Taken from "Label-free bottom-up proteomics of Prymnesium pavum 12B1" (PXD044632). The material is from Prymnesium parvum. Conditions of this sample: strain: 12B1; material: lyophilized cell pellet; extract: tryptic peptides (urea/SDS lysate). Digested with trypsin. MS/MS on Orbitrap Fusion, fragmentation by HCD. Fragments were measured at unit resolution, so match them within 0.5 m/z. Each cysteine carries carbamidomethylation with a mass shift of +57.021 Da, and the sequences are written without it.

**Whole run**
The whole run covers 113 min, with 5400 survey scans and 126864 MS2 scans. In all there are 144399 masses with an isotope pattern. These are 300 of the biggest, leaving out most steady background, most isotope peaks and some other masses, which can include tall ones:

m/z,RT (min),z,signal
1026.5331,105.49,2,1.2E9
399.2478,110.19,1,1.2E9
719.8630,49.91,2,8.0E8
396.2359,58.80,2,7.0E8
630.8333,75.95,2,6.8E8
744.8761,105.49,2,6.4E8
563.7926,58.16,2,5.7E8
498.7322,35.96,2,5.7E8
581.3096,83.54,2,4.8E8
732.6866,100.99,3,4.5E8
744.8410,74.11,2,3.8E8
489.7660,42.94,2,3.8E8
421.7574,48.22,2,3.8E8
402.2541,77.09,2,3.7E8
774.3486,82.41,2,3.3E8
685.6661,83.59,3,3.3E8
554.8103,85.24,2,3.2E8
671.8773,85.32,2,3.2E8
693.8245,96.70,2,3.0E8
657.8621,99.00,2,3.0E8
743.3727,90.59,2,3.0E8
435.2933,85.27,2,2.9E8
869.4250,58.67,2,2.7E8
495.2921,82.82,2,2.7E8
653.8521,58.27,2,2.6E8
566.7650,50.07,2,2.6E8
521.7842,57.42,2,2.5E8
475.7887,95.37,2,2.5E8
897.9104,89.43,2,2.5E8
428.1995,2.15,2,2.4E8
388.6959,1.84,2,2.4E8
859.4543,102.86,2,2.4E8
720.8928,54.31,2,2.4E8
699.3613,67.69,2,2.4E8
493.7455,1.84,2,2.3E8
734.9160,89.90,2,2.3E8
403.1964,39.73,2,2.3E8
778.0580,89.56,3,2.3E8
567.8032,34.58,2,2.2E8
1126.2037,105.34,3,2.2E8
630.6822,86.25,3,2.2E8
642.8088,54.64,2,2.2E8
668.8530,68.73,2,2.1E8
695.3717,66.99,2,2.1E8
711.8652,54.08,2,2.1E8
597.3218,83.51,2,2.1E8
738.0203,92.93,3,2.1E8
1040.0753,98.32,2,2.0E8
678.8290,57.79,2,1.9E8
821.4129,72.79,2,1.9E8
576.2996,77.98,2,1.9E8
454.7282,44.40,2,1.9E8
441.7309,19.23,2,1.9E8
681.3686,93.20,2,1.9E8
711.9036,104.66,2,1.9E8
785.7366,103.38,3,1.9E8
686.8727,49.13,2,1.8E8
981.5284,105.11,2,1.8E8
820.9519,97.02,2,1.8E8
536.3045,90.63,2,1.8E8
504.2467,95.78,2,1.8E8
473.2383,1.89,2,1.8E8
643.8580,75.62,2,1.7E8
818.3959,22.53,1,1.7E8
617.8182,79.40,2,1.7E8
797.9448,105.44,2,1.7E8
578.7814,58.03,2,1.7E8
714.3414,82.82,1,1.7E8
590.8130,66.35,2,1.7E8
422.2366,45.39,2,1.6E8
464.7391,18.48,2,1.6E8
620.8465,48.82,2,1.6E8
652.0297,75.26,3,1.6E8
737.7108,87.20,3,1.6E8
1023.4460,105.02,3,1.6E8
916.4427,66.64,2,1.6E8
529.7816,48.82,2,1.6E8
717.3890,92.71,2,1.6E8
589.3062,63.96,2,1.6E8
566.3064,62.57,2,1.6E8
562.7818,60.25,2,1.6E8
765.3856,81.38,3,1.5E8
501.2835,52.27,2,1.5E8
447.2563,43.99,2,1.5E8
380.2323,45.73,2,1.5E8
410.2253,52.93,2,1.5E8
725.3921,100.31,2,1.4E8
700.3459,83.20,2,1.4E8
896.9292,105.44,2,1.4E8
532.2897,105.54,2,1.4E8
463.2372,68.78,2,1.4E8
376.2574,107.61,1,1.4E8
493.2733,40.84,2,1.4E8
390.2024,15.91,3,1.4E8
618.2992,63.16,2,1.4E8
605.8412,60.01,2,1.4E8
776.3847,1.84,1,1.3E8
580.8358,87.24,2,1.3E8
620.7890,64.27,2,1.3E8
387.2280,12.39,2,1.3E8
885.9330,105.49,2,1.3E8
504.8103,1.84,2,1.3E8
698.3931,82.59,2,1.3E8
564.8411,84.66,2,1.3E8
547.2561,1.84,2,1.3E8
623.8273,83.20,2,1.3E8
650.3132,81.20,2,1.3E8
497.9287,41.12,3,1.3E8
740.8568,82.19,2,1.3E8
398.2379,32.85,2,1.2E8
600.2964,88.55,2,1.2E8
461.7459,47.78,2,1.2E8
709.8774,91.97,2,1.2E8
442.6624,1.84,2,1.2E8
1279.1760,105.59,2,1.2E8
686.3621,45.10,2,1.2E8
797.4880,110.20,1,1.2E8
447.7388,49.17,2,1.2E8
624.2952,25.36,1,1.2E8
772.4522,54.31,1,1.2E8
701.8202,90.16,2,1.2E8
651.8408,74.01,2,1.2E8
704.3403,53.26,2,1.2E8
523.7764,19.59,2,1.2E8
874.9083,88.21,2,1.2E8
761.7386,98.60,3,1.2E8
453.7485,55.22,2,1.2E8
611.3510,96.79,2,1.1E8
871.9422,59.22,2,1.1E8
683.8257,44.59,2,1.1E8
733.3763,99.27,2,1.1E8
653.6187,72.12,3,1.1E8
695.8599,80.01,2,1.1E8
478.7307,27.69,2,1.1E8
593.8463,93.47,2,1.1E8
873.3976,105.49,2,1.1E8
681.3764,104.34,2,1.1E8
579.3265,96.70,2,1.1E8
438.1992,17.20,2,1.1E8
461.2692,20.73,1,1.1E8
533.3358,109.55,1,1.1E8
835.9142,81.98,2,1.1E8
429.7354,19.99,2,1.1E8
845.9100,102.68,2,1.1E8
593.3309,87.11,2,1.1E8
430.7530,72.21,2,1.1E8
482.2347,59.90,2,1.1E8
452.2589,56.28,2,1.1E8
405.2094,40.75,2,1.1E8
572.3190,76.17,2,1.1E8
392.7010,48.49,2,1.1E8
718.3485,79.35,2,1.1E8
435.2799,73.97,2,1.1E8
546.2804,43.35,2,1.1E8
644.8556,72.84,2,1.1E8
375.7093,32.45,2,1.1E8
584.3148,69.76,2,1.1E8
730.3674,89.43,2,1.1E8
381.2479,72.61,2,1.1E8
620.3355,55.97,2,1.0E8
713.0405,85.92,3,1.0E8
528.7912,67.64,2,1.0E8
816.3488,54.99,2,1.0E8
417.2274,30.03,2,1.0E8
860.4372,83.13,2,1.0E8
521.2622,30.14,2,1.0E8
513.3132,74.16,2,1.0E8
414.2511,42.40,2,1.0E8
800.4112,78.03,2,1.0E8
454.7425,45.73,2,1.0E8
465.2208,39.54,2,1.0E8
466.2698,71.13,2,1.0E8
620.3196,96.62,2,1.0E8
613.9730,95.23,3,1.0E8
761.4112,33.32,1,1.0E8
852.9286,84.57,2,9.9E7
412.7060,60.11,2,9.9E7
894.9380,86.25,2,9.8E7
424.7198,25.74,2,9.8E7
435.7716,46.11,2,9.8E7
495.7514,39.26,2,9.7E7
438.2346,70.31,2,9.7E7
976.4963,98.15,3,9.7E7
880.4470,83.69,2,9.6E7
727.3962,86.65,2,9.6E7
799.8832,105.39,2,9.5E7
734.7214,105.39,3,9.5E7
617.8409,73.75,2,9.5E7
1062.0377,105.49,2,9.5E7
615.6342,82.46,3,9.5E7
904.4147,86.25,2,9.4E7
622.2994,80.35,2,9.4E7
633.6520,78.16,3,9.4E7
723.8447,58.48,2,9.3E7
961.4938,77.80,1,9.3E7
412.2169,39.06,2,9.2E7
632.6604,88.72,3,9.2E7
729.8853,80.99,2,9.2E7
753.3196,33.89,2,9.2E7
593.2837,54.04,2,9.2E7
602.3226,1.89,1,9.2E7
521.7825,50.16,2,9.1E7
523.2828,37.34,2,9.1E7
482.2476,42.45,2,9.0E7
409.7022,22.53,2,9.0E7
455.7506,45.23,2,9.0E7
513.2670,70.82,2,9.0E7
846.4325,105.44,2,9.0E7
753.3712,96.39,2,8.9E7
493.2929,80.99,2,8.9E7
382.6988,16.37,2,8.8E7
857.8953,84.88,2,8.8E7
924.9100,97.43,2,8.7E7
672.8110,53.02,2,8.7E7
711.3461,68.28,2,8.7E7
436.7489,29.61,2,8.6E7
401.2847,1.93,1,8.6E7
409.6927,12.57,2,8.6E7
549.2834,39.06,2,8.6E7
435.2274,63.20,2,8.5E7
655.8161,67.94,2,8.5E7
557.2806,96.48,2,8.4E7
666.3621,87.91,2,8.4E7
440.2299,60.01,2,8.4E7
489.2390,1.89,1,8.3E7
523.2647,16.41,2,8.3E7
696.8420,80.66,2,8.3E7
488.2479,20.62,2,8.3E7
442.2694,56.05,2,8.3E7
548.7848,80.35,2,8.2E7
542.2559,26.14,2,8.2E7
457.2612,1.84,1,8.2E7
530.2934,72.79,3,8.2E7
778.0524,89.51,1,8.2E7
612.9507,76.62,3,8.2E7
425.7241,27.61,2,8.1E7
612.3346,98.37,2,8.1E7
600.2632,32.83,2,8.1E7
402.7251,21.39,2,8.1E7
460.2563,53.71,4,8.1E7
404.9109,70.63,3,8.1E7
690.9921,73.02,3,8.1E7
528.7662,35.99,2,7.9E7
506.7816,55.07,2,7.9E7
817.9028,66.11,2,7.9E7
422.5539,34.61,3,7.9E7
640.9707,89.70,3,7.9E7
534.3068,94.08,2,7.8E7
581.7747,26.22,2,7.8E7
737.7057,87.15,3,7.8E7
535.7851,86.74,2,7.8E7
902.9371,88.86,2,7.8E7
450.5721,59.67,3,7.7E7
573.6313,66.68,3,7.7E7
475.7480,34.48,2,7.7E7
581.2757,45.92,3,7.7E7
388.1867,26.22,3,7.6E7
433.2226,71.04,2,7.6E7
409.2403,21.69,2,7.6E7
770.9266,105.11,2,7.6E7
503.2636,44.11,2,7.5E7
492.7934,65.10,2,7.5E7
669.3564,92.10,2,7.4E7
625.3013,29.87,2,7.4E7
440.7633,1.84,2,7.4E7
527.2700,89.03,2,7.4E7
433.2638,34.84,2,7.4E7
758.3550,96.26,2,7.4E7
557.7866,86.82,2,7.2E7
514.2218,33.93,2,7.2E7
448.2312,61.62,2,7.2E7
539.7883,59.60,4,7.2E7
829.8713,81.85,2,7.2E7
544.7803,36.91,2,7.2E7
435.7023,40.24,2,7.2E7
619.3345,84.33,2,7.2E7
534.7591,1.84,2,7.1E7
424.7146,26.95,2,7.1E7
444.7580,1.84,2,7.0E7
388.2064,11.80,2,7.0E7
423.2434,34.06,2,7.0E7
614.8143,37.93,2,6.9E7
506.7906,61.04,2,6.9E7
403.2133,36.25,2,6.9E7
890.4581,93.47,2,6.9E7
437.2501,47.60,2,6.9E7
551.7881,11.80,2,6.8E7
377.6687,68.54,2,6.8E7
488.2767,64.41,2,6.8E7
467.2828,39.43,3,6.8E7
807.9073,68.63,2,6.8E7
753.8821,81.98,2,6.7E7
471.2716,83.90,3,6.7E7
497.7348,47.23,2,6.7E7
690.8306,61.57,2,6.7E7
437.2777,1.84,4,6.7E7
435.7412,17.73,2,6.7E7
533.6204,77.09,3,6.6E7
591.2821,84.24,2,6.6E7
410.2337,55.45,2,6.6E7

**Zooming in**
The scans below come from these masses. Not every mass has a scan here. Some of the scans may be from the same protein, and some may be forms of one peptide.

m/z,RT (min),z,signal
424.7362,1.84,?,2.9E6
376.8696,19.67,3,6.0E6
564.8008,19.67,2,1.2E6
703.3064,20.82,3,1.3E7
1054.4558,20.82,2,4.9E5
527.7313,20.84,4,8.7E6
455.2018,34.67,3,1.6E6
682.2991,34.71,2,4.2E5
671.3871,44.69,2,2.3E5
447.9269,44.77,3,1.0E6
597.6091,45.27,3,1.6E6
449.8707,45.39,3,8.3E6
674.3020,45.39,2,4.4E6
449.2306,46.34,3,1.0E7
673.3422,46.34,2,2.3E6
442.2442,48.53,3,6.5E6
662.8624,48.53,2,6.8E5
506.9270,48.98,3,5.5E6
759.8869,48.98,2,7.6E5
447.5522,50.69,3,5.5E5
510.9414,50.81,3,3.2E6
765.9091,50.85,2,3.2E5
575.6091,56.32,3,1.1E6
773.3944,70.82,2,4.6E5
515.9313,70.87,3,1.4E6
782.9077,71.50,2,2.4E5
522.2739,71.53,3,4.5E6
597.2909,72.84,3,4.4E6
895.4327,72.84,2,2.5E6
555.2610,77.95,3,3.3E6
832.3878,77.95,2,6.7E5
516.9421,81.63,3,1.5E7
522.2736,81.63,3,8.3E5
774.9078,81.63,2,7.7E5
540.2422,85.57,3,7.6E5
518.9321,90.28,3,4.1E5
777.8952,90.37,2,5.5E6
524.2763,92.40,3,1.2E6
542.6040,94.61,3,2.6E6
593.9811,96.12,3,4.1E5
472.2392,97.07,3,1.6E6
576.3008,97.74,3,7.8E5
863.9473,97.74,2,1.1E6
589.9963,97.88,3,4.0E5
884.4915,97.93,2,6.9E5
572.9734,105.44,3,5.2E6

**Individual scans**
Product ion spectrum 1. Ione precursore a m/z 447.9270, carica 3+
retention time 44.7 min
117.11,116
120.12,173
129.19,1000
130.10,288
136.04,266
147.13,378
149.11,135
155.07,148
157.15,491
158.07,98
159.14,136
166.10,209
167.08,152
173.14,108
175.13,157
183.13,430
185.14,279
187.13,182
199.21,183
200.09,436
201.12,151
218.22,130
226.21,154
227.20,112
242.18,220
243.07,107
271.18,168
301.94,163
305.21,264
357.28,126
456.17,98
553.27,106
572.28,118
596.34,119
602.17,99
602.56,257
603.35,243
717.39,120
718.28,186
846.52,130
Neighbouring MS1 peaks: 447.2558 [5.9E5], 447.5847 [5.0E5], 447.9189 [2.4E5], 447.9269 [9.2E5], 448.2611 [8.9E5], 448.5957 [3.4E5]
Ion assignments:
129.19  y1-18
157.15  b3^2+
200.09  b2
183.13  b2-17
147.13  y1
717.39  y7
572.28  y11^2+
Proposed sequence: AQIAQIAALEVSK
How sure: very likely
Next best: none close
Source protein: Clp R domain-containing protein (AB1Y20_018115, A0AB34JNW9)

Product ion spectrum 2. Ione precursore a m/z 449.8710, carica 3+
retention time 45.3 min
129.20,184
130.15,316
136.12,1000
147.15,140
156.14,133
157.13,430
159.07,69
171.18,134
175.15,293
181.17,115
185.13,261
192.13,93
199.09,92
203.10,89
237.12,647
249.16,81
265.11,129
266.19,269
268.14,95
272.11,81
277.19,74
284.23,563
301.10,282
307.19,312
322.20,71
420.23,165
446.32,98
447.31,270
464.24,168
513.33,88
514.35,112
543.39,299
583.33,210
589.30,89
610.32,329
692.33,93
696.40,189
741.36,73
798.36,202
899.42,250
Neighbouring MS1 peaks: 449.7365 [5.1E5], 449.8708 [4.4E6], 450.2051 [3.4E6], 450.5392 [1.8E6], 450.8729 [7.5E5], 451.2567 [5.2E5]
Ion assignments:
136.12  immonium Y
284.23  y2
157.13  a2
610.32  y4
130.15  y1-17
447.31  y3
266.19  y2-18
185.13  b2
899.42  y7
798.36  y6
129.20  y1-18
147.15  y1
268.14  b3-18
589.30  b6-18
741.36  y5
Proposed sequence: SPTYTGMYYHK
How sure: near certain
Next best: none close
Source protein: Uncharacterized protein (AB1Y20_001295, A0AB34K7E0)

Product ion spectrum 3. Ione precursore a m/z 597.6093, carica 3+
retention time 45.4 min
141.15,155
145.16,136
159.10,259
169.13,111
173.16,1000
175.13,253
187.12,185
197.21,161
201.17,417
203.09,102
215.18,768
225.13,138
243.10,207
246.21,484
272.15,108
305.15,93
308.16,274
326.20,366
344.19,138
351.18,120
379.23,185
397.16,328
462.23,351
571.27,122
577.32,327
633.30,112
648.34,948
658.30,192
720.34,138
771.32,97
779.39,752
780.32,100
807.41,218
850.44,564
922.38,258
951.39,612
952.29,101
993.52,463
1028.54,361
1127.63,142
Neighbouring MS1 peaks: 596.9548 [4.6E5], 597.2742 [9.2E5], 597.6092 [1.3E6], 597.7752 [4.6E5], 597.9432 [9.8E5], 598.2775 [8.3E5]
Ion assignments:
246.21  a3
1028.54  y10
159.10  a2
658.30  y6
187.12  b2
1127.63  y11
571.27  y5
169.13  b2-18
771.32  y7
305.15  y3
Proposed sequence: VSSDM[Oxidation]QVGAELSHETGK
How sure: very likely
Next best: none close
Source protein: Uncharacterized protein (AB1Y20_001295, A0AB34K7E0)

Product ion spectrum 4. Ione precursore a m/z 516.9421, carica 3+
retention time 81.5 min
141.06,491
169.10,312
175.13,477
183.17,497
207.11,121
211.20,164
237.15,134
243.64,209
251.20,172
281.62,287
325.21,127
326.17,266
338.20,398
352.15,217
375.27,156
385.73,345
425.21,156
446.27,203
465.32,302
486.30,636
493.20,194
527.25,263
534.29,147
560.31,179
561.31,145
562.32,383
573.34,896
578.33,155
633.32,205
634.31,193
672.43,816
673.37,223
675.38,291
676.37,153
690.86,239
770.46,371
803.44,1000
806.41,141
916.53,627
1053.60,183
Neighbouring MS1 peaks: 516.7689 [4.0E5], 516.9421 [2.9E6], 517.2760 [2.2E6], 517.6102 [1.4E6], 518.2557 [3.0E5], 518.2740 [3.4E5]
Ion assignments:
803.44  y7
573.34  y5
672.43  y6
486.30  y4
916.53  y8
141.06  a2
175.13  y1
169.10  b2
527.25  y9^2+
690.86  y12^2+
673.37  y6 isotope
352.15  y9^3+
243.64  y4^2+
633.32  b6
1053.60  y9
Proposed sequence: APIDVHLMVSPVDR
How sure: near certain
Next best: none close
Source protein: Ribulose-phosphate 3-epimerase (AB1Y20_005397, A0AB34J6E3)

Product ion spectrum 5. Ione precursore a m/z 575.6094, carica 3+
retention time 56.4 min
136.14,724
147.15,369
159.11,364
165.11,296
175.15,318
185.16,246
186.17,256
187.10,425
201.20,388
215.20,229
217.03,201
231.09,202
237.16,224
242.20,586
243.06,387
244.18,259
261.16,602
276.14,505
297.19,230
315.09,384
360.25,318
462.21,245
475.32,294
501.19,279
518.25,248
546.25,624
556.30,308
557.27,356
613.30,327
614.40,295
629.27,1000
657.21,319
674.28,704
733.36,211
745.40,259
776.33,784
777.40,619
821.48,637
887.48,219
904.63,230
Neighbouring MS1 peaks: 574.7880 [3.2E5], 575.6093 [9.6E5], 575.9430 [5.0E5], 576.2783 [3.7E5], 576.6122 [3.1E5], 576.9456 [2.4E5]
Ion assignments:
629.27  b6
776.33  b7
674.28  y6
821.48  y7
546.25  y5
261.16  y2
187.10  b4^2+
315.09  b3 or b6^2+
147.15  y1
613.30  y10^2+
360.25  y3
475.32  y4 or y8^2+
501.19  b5
186.17  b2
297.19  b3-18
Proposed sequence: KGEGEQFQFQADVNK
How sure: near certain
Next best: none close
Source protein: Histidine kinase/HSP90-like ATPase domain-containing protein (AB1Y20_016656, A0AB34ICA3)

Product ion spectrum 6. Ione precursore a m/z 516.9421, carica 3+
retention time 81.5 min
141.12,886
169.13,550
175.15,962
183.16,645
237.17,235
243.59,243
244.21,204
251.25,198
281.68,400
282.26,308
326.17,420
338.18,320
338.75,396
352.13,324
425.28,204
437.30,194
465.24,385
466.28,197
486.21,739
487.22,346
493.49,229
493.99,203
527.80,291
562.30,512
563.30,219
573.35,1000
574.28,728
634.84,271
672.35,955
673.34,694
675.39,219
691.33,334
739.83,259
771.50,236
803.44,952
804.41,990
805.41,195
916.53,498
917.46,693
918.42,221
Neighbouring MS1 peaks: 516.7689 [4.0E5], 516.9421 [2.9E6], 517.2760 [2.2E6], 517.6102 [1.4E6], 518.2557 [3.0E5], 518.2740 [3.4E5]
Same precursor as scan 4 and at about the same time. Recurring here: that scan's y4, y4^2+, y5, y6, y7, y8, y9^3+ and y12^2+.
Ion assignments:
573.35  y5
175.15  y1
672.35  y6
803.44  y7
141.12  a2
486.21  y4
169.13  b2
916.53  y8
691.33  y12^2+
352.13  y9^3+
282.26  b3
739.83  y13^2+
243.59  y4^2+
493.49  y13^3+
Proposed sequence: APIDVHLMVSPVDR
How sure: near certain
Next best: none close
Source protein: Ribulose-phosphate 3-epimerase (AB1Y20_005397, A0AB34J6E3)

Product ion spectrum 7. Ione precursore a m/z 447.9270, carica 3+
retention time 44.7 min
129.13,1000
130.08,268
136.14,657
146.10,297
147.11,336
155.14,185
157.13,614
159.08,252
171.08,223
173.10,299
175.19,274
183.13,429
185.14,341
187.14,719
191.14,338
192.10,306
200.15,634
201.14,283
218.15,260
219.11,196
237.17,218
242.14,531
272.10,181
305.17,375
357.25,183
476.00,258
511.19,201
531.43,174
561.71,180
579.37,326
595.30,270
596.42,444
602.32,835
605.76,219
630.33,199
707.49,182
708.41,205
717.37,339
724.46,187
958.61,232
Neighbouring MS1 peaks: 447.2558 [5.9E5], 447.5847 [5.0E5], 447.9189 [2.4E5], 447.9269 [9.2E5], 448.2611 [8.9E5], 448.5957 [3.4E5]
Same precursor as scan 1 and at about the same time. The peaks in common include that scan's b2, y1 and y7.
Ion assignments:
129.13  y1-18
200.15  b2
717.37  y7
147.11  y1
958.61  y9
Proposed sequence: AQIAQIAALEVSK
How sure: very likely
Next best: none close
Source protein: Clp R domain-containing protein (AB1Y20_018115, A0AB34JNW9)

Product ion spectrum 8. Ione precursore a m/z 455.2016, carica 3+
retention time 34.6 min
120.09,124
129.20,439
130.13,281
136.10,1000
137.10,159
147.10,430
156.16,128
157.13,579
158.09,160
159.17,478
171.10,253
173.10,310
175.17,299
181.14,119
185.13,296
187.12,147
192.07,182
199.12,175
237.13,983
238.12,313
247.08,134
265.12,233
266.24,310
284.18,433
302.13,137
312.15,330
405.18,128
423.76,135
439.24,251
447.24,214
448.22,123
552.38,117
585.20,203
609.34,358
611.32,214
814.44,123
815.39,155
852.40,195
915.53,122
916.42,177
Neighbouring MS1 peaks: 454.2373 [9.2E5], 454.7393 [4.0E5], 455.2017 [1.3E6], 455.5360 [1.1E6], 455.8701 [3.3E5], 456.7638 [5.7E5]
Relative to scan 2, the neutral mass is about 15.99 Da heavier. Shared peaks include scan 2's b2, y1, y2 and y3. Shifted by that mass: scan 2's y6 to 814.44, y7 to 915.53.
Ion assignments:
136.10  immonium Y
157.13  a2
129.20  y1-18
284.18  y2
147.10  y1
609.34  b10^2+
266.24  y2-18
185.13  b2
447.24  y3
814.44  y6
915.53  y7
Proposed sequence: SPTYTGM[Oxidation]YYHK
How sure: near certain
Next best: none close
Source protein: Uncharacterized protein (AB1Y20_001295, A0AB34K7E0)

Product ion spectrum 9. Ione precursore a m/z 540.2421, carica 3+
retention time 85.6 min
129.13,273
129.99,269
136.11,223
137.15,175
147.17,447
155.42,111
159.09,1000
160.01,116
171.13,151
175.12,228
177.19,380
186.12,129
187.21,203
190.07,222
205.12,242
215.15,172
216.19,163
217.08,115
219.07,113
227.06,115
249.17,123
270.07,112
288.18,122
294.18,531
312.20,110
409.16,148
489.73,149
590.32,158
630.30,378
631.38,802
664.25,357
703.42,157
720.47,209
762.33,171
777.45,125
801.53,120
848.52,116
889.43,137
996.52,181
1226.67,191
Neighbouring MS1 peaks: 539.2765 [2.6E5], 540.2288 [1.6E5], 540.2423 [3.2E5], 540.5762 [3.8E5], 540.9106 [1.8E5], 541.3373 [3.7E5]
Ion assignments:
159.09  a2
294.18  y2
147.17  y1
129.13  y1-18
205.12  y3^2+
187.21  b2
996.52  y8
489.73  y8-18^2+
409.16  y3
Proposed sequence: VSGFTMHTFSDDFK
How sure: very likely
Next best: none close
Source protein: Calcineurin-like phosphoesterase domain-containing protein (AB1Y20_004849, A0AB34IYN6)

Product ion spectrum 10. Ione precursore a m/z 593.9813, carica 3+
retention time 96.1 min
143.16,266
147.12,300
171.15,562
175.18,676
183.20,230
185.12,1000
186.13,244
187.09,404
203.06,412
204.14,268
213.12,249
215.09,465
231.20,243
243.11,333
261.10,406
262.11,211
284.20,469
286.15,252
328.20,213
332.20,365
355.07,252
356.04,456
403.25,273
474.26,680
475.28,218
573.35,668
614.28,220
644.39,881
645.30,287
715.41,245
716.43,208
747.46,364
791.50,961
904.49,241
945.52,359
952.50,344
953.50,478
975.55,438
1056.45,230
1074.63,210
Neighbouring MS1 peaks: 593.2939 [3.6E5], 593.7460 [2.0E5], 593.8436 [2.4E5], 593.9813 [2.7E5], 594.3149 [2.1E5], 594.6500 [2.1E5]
Ion assignments:
644.39  y8
474.26  y6
573.35  y7
203.06  a2
261.10  y3
332.20  y4
952.50  b8
243.11  y3-18
147.12  y1
645.30  y8 isotope
403.25  y5
204.14  y2
213.12  b2-18
715.41  y9
231.20  b2
614.28  b5
475.28  y6 isotope
Proposed sequence: DDFVHPIQLAAVAAAGGK
How sure: near certain
Next best: none close
Source protein: indole-3-glycerol-phosphate synthase (AB1Y20_003223, A0AB34JD35)

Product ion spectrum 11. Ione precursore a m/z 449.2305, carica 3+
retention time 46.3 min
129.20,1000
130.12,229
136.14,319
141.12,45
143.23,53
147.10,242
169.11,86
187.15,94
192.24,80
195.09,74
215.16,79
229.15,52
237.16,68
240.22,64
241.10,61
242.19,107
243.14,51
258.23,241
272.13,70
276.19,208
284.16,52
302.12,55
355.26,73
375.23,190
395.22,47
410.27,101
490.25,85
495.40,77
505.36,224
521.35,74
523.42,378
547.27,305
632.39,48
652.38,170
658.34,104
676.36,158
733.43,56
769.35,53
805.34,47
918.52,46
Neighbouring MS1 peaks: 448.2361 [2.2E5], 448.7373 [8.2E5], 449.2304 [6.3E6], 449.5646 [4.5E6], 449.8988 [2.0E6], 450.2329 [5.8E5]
Ion assignments:
129.20  y1-18
523.42  b5-18 or y9^2+
547.27  y5
147.10  y1
258.23  y2-18
276.19  y2
375.23  y3
652.38  b6-18
676.36  y6
658.34  y6-18
410.27  b4-18
187.15  b2
169.11  b2-18
490.25  y4
272.13  a3
805.34  y7
918.52  y8
Proposed sequence: EGLKLEEGDVEK
How sure: near certain
Next best: none close
Source protein: Histidine kinase/HSP90-like ATPase domain-containing protein (AB1Y20_016656, A0AB34ICA3)

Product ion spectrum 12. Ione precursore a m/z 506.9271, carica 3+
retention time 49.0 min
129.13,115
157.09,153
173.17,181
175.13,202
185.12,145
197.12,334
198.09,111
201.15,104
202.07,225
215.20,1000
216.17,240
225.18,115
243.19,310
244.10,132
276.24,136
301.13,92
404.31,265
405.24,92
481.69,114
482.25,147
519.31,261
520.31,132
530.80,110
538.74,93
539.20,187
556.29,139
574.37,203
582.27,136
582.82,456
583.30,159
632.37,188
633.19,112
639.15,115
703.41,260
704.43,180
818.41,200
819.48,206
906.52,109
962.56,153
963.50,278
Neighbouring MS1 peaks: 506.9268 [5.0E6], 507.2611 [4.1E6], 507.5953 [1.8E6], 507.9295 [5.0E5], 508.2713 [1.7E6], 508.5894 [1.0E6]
Ion assignments:
215.20  a2
243.19  b2
404.31  y3
519.31  y4
703.41  y6
175.13  y1
818.41  y7
632.37  y5
157.09  y1-18
962.56  y9
482.25  y9^2+
582.27  y11^2+
276.24  y2
225.18  b2-18
639.15  y12^2+
538.74  y10^2+
405.24  y3 isotope
Proposed sequence: ELISNGSDALDKTR
How sure: near certain
Next best: none close
Source protein: Histidine kinase/HSP90-like ATPase domain-containing protein (AB1Y20_016656, A0AB34ICA3)

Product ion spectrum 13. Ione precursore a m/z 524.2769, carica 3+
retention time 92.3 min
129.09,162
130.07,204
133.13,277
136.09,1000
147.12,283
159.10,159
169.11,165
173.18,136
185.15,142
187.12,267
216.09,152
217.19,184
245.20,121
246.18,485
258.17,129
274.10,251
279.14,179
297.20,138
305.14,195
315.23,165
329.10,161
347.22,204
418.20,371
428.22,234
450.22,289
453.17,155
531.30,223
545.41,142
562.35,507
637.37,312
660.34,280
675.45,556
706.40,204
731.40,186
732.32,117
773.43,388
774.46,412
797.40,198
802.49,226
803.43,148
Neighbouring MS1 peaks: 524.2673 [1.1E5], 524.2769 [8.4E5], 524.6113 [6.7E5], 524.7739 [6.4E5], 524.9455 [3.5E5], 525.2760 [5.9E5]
Ion assignments:
675.45  y6
562.35  y5
246.18  y2
774.46  y7
637.37  b6
147.12  y1
347.22  y3
130.07  y1-17
797.40  b7
129.09  y1-18
453.17  b4
173.18  a2
Proposed sequence: SLHDALCVLSQTVK
How sure: near certain
Next best: none close
Source protein: CCT-beta (AB1Y20_021935, A0AB34JHG8)

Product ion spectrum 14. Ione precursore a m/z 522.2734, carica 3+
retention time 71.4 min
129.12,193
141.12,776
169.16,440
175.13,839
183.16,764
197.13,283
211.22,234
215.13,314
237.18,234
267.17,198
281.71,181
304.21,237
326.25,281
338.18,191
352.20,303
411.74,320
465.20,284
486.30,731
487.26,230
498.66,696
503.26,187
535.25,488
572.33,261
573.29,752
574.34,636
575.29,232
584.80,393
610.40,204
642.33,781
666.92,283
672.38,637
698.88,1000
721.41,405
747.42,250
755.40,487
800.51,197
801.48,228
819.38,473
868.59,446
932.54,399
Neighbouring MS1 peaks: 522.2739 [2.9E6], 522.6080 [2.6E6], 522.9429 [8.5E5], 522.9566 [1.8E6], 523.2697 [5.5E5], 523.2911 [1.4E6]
Relative to scan 4, this peptide measures about 15.99 Da heavier. The peaks in common include that scan's b2, y1, y4, y5 and y6. Moved by the same mass, divided by the ion's charge: scan 4's y7 to 819.38, y8 to 932.54, y9^2+ to 535.25, y12^2+ to 698.88.
Ion assignments:
698.88  y12^2+
175.13  y1
642.33  y11^2+
141.12  a2
573.29  y5
486.30  y4
498.66  y13^3+
672.38  y6
535.25  y9^2+
819.38  y7
169.16  b2
932.54  y8
584.80  y10^2+
747.42  y13^2+
487.26  y4 isotope
Proposed sequence: APIDVHLM[Oxidation]VSPVDR
How sure: near certain
Next best: none close
Source protein: Ribulose-phosphate 3-epimerase (AB1Y20_005397, A0AB34J6E3)

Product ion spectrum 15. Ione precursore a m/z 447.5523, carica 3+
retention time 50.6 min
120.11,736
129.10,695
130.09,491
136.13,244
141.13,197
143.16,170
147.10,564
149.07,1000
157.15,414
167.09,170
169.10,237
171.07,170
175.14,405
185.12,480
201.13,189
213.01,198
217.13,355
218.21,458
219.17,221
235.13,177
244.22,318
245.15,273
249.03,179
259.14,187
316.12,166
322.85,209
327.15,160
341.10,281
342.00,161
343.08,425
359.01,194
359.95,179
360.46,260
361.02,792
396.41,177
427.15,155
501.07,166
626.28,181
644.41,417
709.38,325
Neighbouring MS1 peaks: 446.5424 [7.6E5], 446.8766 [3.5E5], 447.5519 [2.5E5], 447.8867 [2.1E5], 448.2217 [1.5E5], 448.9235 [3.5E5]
Ion assignments:
120.11  immonium F
129.10  y1-18
147.10  y1
218.21  y2
644.41  y6
169.10  b2
322.85  y6^2+
141.13  a2
201.13  y2-17
316.12  b3
Proposed sequence: APFDEHPSLEAK
How sure: very likely
Next best: none close
Source protein: Selenoprotein O (AB1Y20_000382, A0AB34KAA7)

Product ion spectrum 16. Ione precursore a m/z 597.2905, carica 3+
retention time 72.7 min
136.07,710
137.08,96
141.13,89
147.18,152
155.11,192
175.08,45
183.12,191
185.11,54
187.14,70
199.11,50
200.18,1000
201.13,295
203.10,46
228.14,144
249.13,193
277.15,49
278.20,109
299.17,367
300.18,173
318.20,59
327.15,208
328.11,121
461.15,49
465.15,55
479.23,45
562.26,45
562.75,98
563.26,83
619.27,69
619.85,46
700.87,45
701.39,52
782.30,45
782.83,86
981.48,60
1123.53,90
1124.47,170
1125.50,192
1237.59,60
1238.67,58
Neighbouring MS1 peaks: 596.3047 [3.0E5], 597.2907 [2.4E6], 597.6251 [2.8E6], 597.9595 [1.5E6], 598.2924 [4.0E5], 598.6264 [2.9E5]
Ion assignments:
200.18  a2
136.07  immonium Y
327.15  y8^3+
147.18  y1
228.14  b2
278.20  y2
562.75  y10^2+
1123.53  y10
619.27  y11^2+
782.30  y13^2+
Proposed sequence: NIYYISGEDKESLMK
How sure: very likely
Next best: none close
Source protein: Histidine kinase/HSP90-like ATPase domain-containing protein (AB1Y20_016656, A0AB34ICA3)

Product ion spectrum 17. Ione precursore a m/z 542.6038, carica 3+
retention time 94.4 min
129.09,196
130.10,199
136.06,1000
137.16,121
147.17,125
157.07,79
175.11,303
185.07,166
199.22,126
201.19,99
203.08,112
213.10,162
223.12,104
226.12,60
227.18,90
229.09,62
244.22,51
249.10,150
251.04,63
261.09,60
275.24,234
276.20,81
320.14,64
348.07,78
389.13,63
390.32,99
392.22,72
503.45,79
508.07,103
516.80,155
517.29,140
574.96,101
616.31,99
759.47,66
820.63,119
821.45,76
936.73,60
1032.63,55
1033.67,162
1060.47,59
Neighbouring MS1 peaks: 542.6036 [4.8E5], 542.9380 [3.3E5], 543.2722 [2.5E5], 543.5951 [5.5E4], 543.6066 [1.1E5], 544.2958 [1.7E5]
Ion assignments:
136.06  immonium Y
175.11  a2
275.24  y2
130.10  y1-17
129.09  y1-18
185.07  b2-18
516.80  y9^2+
147.17  y1
820.63  y7
203.08  b2
390.32  y3
616.31  y5
503.45  y4
348.07  b3-18
821.45  y7 isotope
1032.63  y9
Proposed sequence: DSYLDPDGFLLDKK
How sure: near certain
Next best: none close
Source protein: CCT-beta (AB1Y20_021935, A0AB34JHG8)

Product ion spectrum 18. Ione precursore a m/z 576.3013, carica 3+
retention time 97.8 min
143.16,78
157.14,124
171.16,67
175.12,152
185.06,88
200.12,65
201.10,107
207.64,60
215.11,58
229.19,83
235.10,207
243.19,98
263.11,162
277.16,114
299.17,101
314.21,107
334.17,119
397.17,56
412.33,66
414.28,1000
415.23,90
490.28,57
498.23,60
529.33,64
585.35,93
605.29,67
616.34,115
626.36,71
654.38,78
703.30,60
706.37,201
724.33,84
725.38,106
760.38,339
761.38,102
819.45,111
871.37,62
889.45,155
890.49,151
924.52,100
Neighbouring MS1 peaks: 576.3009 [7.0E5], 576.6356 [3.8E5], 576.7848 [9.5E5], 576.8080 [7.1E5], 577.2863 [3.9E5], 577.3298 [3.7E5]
Ion assignments:
414.28  y4
760.38  y8
889.45  y9
175.12  y1
157.14  y1-18
616.34  y6
725.38  b7
761.38  y8 isotope
299.17  b3
415.23  y4 isotope
229.19  y2-17
654.38  b6
143.16  a2
626.36  a6
171.16  b2
412.33  b4
529.33  y5
871.37  y9-18
207.64  y4^2+
703.30  y7
397.17  y4-17
Proposed sequence: VAQLLEALEGSSDPAAR
How sure: near certain
Next best: none close
Source protein: phosphoribosylaminoimidazole carboxylase (AB1Y20_005182, A0AB34J549)

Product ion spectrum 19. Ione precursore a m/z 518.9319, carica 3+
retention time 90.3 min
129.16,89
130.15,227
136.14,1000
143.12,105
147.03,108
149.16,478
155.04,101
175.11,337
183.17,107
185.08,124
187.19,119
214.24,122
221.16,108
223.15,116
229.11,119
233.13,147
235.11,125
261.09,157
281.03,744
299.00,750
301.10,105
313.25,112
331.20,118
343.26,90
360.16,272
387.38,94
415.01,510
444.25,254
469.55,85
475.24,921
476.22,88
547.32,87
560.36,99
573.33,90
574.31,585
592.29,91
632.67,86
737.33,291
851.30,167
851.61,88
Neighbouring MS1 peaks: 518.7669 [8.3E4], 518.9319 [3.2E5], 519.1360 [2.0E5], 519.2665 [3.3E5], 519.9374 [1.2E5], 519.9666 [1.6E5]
Ion assignments:
136.14  immonium Y
475.24  y4
574.31  y5
175.11  y1
737.33  y6
360.16  y3
444.25  b4
851.30  y7
185.08  b2-18
229.11  y2-17
331.20  b3
573.33  b5-18
476.22  y4 isotope
547.32  y9-18^2+
Proposed sequence: TTQLFINYVDNAR
How sure: near certain
Next best: none close
Source protein: peptidylprolyl isomerase (AB1Y20_004552, A0AB34IYF0)

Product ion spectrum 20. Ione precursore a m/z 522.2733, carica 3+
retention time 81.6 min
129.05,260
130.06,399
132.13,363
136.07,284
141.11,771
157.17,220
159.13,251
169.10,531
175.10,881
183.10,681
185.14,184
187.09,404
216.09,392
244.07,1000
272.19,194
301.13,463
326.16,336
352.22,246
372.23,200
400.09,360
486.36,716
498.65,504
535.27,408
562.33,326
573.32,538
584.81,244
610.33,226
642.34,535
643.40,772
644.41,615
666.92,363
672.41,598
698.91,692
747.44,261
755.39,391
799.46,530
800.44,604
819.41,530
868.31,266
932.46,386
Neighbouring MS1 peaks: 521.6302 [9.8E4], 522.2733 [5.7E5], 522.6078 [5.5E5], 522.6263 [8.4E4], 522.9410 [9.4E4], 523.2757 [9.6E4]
The same precursor as scan 14, but 10 min later. The peaks in common include that scan's y7, y8, y9^2+, y10^2+, y11^2+, y12^2+, y13^2+ and y13^3+.
Ion assignments:
175.10  y1
141.11  a2
486.36  y4
698.91  y12^2+
672.41  y6
573.32  y5
642.34  y11^2+
169.10  b2
819.41  y7
498.65  y13^3+
535.27  y9^2+
932.46  y8
747.44  y13^2+
584.81  y10^2+
157.17  y1-18
372.23  y3-17
272.19  y2-18
Proposed sequence: APIDVHLM[Oxidation]VSPVDR
How sure: near certain
Next best: none close
Source protein: Ribulose-phosphate 3-epimerase (AB1Y20_005397, A0AB34J6E3)

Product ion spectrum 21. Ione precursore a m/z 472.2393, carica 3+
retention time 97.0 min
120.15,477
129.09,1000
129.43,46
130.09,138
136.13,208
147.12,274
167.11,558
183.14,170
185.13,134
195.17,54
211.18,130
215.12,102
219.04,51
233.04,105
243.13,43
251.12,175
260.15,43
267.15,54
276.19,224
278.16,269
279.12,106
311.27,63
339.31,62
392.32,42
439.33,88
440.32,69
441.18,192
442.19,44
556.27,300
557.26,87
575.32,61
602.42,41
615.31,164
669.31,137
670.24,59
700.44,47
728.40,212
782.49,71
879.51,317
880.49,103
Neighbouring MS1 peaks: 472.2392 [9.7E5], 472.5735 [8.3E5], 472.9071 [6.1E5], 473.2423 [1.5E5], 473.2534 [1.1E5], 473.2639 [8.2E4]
Ion assignments:
129.09  y1-18
120.15  immonium F
879.51  y7
556.27  y4
147.12  y1
278.16  y2
728.40  b6-18
136.13  immonium Y
441.18  y3
615.31  b5-18
669.31  y5
233.04  a2
880.49  y7 isotope
557.26  y4 isotope
782.49  y6
670.24  y5 isotope
442.19  y3 isotope
260.15  y2-18
243.13  b2-18
Proposed sequence: EMFKPLLDYMK
How sure: near certain
Next best: none close
Source protein: Histidine kinase/HSP90-like ATPase domain-containing protein (AB1Y20_016656, A0AB34ICA3)

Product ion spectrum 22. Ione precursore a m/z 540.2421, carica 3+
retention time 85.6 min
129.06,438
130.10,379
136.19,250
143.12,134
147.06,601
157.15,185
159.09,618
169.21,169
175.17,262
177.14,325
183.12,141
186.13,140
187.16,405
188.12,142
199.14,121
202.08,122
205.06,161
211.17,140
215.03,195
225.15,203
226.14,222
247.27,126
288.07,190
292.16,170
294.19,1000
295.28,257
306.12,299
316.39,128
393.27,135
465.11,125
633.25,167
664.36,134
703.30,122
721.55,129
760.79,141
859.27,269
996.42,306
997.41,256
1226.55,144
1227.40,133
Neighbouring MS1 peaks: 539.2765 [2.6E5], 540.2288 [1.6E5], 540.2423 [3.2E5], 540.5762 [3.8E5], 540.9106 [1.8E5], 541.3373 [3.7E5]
The same precursor as scan 9 and at about the same time. The peaks in common include scan 9's b2, y1, y2, y3^2+ and y8.
Ion assignments:
294.19  y2
159.09  a2
147.06  y1
129.06  y1-18
187.16  b2
996.42  y8
306.12  y5^2+
859.27  y7
226.14  b3-18
205.06  y3^2+
760.79  y13^2+
Proposed sequence: VSGFTMHTFSDDFK
How sure: near certain
Next best: none close
Source protein: Calcineurin-like phosphoesterase domain-containing protein (AB1Y20_004849, A0AB34IYN6)

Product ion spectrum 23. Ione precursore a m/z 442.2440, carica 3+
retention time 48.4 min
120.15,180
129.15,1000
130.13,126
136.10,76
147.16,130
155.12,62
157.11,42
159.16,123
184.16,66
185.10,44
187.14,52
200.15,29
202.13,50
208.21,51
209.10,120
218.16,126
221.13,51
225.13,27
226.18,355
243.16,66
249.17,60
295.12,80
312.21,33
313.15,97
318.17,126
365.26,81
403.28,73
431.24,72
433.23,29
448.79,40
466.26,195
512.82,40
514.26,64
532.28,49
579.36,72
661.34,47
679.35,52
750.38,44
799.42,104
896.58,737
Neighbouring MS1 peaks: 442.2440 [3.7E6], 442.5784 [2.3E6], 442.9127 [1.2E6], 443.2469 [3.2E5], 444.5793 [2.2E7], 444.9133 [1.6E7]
Ion assignments:
129.15  y1-18
896.58  y8
466.26  y4
120.15  immonium F
147.16  y1
218.16  y2
159.16  a2
799.42  y7
365.26  y3
136.10  immonium Y
579.36  y5
187.14  b2
512.82  y9^2+
448.79  y8^2+
200.15  y2-18
Proposed sequence: VSNKPGYITFAK
How sure: near certain
Next best: none close
Source protein: peptidylprolyl isomerase (AB1Y20_004552, A0AB34IYF0)

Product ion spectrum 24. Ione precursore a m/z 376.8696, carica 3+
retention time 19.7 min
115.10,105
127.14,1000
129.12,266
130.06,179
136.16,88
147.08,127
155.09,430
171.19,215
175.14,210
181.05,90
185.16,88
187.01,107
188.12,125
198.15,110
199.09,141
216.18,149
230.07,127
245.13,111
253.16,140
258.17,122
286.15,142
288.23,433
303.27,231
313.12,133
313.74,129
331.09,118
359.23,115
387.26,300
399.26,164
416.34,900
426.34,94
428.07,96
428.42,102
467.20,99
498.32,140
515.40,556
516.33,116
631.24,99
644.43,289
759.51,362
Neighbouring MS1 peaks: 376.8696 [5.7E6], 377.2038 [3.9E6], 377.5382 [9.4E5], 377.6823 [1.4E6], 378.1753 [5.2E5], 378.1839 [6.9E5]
Ion assignments:
127.14  a2
416.34  y3
515.40  y4
155.09  b2
759.51  y6
644.43  y5
129.12  y1-18
303.27  y2
399.26  y3-17
147.08  y1
258.17  y4^2+
516.33  y4 isotope
428.42  y7-18^2+
467.20  b5-18
Proposed sequence: GPTNDEVLRK
How sure: near certain
Next best: none close
Source protein: Uncharacterized protein (AB1Y20_009391, A0AB34K3Q1)

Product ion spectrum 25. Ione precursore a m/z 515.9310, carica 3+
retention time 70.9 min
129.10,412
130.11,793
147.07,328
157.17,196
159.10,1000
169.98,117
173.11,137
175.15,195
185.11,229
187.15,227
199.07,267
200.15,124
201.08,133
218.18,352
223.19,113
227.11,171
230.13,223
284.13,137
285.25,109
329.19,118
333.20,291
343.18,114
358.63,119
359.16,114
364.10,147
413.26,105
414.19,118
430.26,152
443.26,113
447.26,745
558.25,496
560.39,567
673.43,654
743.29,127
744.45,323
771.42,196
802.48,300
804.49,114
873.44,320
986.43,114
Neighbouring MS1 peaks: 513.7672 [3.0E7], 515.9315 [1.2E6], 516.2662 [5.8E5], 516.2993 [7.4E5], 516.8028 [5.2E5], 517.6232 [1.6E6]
Ion assignments:
159.10  immonium W
130.11  y1-17
447.26  y4
673.43  y6
560.39  y5
558.25  b5
129.10  y1-18
218.18  y2
147.07  y1
744.45  b6
873.44  b7
802.48  y7
333.20  y3
230.13  b2
430.26  y4-17
201.08  y2-17
329.19  b3
986.43  b8
443.26  b4
Proposed sequence: KTVNDWELINDAK
How sure: near certain
Next best: none close
Source protein: Histidine kinase/HSP90-like ATPase domain-containing protein (AB1Y20_016656, A0AB34ICA3)

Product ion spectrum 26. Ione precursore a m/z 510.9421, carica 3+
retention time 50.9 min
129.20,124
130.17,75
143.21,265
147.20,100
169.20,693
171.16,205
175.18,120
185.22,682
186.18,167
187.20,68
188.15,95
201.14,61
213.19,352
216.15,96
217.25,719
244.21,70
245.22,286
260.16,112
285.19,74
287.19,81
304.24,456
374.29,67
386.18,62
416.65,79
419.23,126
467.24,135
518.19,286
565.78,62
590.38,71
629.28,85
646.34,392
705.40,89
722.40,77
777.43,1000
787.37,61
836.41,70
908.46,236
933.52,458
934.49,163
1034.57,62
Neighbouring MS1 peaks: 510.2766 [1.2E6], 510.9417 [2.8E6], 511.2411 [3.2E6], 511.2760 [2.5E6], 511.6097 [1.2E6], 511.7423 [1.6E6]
Ion assignments:
185.22  a2
933.52  y8
213.19  b2
245.22  y4^2+
518.19  y9^2+
934.49  y8 isotope
467.24  y8^2+
129.20  y1-18
147.20  y1
705.40  y6
590.38  y5
836.41  y7
374.29  y3
1034.57  y9
565.78  y10-18^2+
Proposed sequence: VLVANTPMDTDKVK
How sure: near certain
Next best: none close
Source protein: CCT-beta (AB1Y20_021935, A0AB34JHG8)

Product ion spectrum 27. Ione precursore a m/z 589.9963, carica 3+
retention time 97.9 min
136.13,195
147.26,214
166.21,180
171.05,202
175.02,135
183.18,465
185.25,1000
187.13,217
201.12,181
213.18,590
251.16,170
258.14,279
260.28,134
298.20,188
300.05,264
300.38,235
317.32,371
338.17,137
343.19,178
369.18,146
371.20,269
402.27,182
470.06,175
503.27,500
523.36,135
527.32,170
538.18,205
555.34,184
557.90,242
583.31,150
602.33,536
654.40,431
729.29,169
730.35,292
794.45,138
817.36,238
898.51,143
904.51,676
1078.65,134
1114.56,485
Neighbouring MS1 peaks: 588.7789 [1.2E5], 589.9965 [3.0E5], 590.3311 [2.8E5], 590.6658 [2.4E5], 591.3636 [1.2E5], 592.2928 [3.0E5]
Ion assignments:
185.25  a2
904.51  y9
213.18  b2
602.33  y6
503.27  y5
1114.56  y11
654.40  b7
317.32  y3
730.35  y7
557.90  y11^2+
817.36  y8
147.26  y1
555.34  a6
583.31  b6
260.28  y2
Proposed sequence: LVAADIAPLSSQVADGLK
How sure: near certain
Next best: none close
Source protein: Uncharacterized protein (AB1Y20_007514, A0AB34IX83)

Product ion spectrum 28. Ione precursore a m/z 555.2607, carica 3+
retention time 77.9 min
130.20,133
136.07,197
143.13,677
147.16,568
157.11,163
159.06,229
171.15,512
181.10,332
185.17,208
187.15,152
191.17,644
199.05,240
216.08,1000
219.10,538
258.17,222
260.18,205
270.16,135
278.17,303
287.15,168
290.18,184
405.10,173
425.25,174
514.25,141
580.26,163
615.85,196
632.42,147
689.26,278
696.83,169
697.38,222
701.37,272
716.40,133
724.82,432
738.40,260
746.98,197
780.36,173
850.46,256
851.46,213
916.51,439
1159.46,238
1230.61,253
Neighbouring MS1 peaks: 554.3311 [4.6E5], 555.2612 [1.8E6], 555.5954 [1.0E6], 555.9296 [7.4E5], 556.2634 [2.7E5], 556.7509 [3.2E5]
Ion assignments:
216.08  b2
147.16  y1
916.51  y7
724.82  y12^2+
278.17  y2
689.26  y11^2+
701.37  y5
1230.61  y10
199.05  b2-17
1159.46  y9
260.18  y2-18
615.85  y10^2+
425.25  y3
780.36  y13-17^2+ or y13-18^2+
287.15  b3
580.26  y9^2+
514.25  y8-17^2+ or y8-18^2+
270.16  b3-17
130.20  y1-17
Proposed sequence: SQAFADQSKFEFMK
How sure: near certain
Next best: none close
Source protein: Histidine kinase/HSP90-like ATPase domain-containing protein (AB1Y20_016656, A0AB34ICA3)

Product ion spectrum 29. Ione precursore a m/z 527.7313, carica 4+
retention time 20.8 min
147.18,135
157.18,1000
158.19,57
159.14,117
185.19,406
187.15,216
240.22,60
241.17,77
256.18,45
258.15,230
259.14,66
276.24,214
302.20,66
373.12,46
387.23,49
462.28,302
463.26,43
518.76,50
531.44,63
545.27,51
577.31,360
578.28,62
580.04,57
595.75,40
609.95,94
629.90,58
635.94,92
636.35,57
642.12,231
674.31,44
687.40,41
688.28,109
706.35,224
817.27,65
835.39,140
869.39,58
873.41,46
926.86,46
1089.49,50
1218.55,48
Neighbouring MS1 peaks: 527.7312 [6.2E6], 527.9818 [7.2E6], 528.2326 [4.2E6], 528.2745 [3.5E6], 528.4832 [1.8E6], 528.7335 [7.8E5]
Ion assignments:
157.18  a2
185.19  b2
577.31  y5
462.28  y4
642.12  y17^3+
258.15  y2-18
706.35  y6
276.24  y2
835.39  y7
147.18  y1
688.28  y6-18
578.28  y5 isotope
869.39  y15^2+
580.04  y15^3+
387.23  y3-18
926.86  y16^2+
256.18  b3
463.26  y4 isotope
Proposed sequence: ALADADKKEDSEEEDGEEK
How sure: near certain
Next best: none close
Source protein: Histidine kinase/HSP90-like ATPase domain-containing protein (AB1Y20_016656, A0AB34ICA3)

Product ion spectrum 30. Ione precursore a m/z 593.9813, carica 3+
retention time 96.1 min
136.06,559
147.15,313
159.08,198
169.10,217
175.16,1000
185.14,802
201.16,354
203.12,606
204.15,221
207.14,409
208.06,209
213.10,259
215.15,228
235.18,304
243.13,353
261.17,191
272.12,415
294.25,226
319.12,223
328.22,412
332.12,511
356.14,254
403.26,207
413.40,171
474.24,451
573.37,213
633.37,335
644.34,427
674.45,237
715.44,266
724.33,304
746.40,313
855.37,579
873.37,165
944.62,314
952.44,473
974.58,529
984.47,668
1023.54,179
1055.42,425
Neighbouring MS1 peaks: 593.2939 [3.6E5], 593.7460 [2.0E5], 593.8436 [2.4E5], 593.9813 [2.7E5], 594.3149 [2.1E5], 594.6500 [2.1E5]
The same precursor as scan 10 and at about the same time. Recurring here: that scan's y2, y3, y4, y5, y6, y7, y8 and y9.
Ion assignments:
203.12  a2
332.12  y4
952.44  b8
474.24  y6
644.34  y8
243.13  y3-18
147.15  y1
715.44  y9
213.10  b2-18
356.14  b6^2+
204.15  y2
573.37  y7
403.26  y5
261.17  y3
Proposed sequence: DDFVHPIQLAAVAAAGGK
How sure: near certain
Next best: none close
Source protein: indole-3-glycerol-phosphate synthase (AB1Y20_003223, A0AB34JD35)

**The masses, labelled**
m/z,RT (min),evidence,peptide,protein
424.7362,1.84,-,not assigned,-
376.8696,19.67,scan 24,GPTNDEVLRK,Uncharacterized protein (A0AB34K3Q1)
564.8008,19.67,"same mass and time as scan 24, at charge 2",GPTNDEVLRK,Uncharacterized protein (A0AB34K3Q1)
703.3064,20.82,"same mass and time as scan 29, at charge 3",ALADADKKEDSEEEDGEEK,Histidine kinase/HSP90-like ATPase domain-containing protein (A0AB34ICA3)
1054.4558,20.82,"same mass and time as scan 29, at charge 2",ALADADKKEDSEEEDGEEK,Histidine kinase/HSP90-like ATPase domain-containing protein (A0AB34ICA3)
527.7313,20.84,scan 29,ALADADKKEDSEEEDGEEK,Histidine kinase/HSP90-like ATPase domain-containing protein (A0AB34ICA3)
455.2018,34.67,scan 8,SPTYTGM[Oxidation]YYHK,Uncharacterized protein (A0AB34K7E0)
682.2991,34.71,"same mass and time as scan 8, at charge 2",SPTYTGM[Oxidation]YYHK,Uncharacterized protein (A0AB34K7E0)
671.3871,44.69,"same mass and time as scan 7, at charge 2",AQIAQIAALEVSK,Clp R domain-containing protein (A0AB34JNW9)
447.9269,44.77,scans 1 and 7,AQIAQIAALEVSK,Clp R domain-containing protein (A0AB34JNW9)
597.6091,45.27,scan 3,VSSDM[Oxidation]QVGAELSHETGK,Uncharacterized protein (A0AB34K7E0)
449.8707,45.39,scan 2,SPTYTGMYYHK,Uncharacterized protein (A0AB34K7E0)
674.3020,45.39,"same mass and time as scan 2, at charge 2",SPTYTGMYYHK,Uncharacterized protein (A0AB34K7E0)
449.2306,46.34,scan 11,EGLKLEEGDVEK,Histidine kinase/HSP90-like ATPase domain-containing protein (A0AB34ICA3)
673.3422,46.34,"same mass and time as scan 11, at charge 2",EGLKLEEGDVEK,Histidine kinase/HSP90-like ATPase domain-containing protein (A0AB34ICA3)
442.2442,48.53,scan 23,VSNKPGYITFAK,peptidylprolyl isomerase (A0AB34IYF0)
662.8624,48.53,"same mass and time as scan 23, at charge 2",VSNKPGYITFAK,peptidylprolyl isomerase (A0AB34IYF0)
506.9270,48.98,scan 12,ELISNGSDALDKTR,Histidine kinase/HSP90-like ATPase domain-containing protein (A0AB34ICA3)
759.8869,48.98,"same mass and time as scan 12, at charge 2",ELISNGSDALDKTR,Histidine kinase/HSP90-like ATPase domain-containing protein (A0AB34ICA3)
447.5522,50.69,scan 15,APFDEHPSLEAK,Selenoprotein O (A0AB34KAA7)
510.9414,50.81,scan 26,VLVANTPMDTDKVK,CCT-beta (A0AB34JHG8)
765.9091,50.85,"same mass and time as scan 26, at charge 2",VLVANTPMDTDKVK,CCT-beta (A0AB34JHG8)
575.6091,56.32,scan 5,KGEGEQFQFQADVNK,Histidine kinase/HSP90-like ATPase domain-containing protein (A0AB34ICA3)
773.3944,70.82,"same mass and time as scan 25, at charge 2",KTVNDWELINDAK,Histidine kinase/HSP90-like ATPase domain-containing protein (A0AB34ICA3)
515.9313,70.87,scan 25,KTVNDWELINDAK,Histidine kinase/HSP90-like ATPase domain-containing protein (A0AB34ICA3)
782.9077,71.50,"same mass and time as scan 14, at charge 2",APIDVHLM[Oxidation]VSPVDR,Ribulose-phosphate 3-epimerase (A0AB34J6E3)
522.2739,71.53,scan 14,APIDVHLM[Oxidation]VSPVDR,Ribulose-phosphate 3-epimerase (A0AB34J6E3)
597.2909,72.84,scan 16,NIYYISGEDKESLMK,Histidine kinase/HSP90-like ATPase domain-containing protein (A0AB34ICA3)
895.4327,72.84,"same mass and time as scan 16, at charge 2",NIYYISGEDKESLMK,Histidine kinase/HSP90-like ATPase domain-containing protein (A0AB34ICA3)
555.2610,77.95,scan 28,SQAFADQSKFEFMK,Histidine kinase/HSP90-like ATPase domain-containing protein (A0AB34ICA3)
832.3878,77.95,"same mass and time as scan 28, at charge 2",SQAFADQSKFEFMK,Histidine kinase/HSP90-like ATPase domain-containing protein (A0AB34ICA3)
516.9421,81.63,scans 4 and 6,APIDVHLMVSPVDR,Ribulose-phosphate 3-epimerase (A0AB34J6E3)
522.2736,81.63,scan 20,APIDVHLM[Oxidation]VSPVDR,Ribulose-phosphate 3-epimerase (A0AB34J6E3)
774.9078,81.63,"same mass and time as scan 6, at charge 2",APIDVHLMVSPVDR,Ribulose-phosphate 3-epimerase (A0AB34J6E3)
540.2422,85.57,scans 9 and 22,VSGFTMHTFSDDFK,Calcineurin-like phosphoesterase domain-containing protein (A0AB34IYN6)
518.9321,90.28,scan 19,TTQLFINYVDNAR,peptidylprolyl isomerase (A0AB34IYF0)
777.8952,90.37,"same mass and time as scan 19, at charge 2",TTQLFINYVDNAR,peptidylprolyl isomerase (A0AB34IYF0)
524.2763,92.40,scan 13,SLHDALCVLSQTVK,CCT-beta (A0AB34JHG8)
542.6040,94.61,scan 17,DSYLDPDGFLLDKK,CCT-beta (A0AB34JHG8)
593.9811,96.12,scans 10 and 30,DDFVHPIQLAAVAAAGGK,indole-3-glycerol-phosphate synthase (A0AB34JD35)
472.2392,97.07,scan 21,EMFKPLLDYMK,Histidine kinase/HSP90-like ATPase domain-containing protein (A0AB34ICA3)
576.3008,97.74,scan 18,VAQLLEALEGSSDPAAR,phosphoribosylaminoimidazole carboxylase (A0AB34J549)
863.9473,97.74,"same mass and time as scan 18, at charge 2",VAQLLEALEGSSDPAAR,phosphoribosylaminoimidazole carboxylase (A0AB34J549)
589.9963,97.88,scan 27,LVAADIAPLSSQVADGLK,Uncharacterized protein (A0AB34IX83)
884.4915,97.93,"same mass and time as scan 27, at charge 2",LVAADIAPLSSQVADGLK,Uncharacterized protein (A0AB34IX83)
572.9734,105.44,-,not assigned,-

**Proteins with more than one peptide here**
- Scans 2, 3 and 8: 2 peptides of Uncharacterized protein (AB1Y20_001295, A0AB34K7E0). These scans cover residues 269-296 of its 364 residues.
- Scans 5, 11, 12, 16, 21, 25, 28 and 29: 8 peptides of Histidine kinase/HSP90-like ATPase domain-containing protein (AB1Y20_016656, A0AB34ICA3). These scans cover residues 45-59, 78-91, 305-317, 450-468, 545-559, 602-613, 621-631 and 671-684 of its 789 residues.
- Scans 13, 17 and 26: 3 peptides of CCT-beta (AB1Y20_021935, A0AB34JHG8). These scans cover residues 211-224, 238-251 and 390-403 of its 532 residues.
- Scans 19 and 23: 2 peptides of peptidylprolyl isomerase (AB1Y20_004552, A0AB34IYF0). These scans cover residues 97-108 and 116-128 of its 189 residues.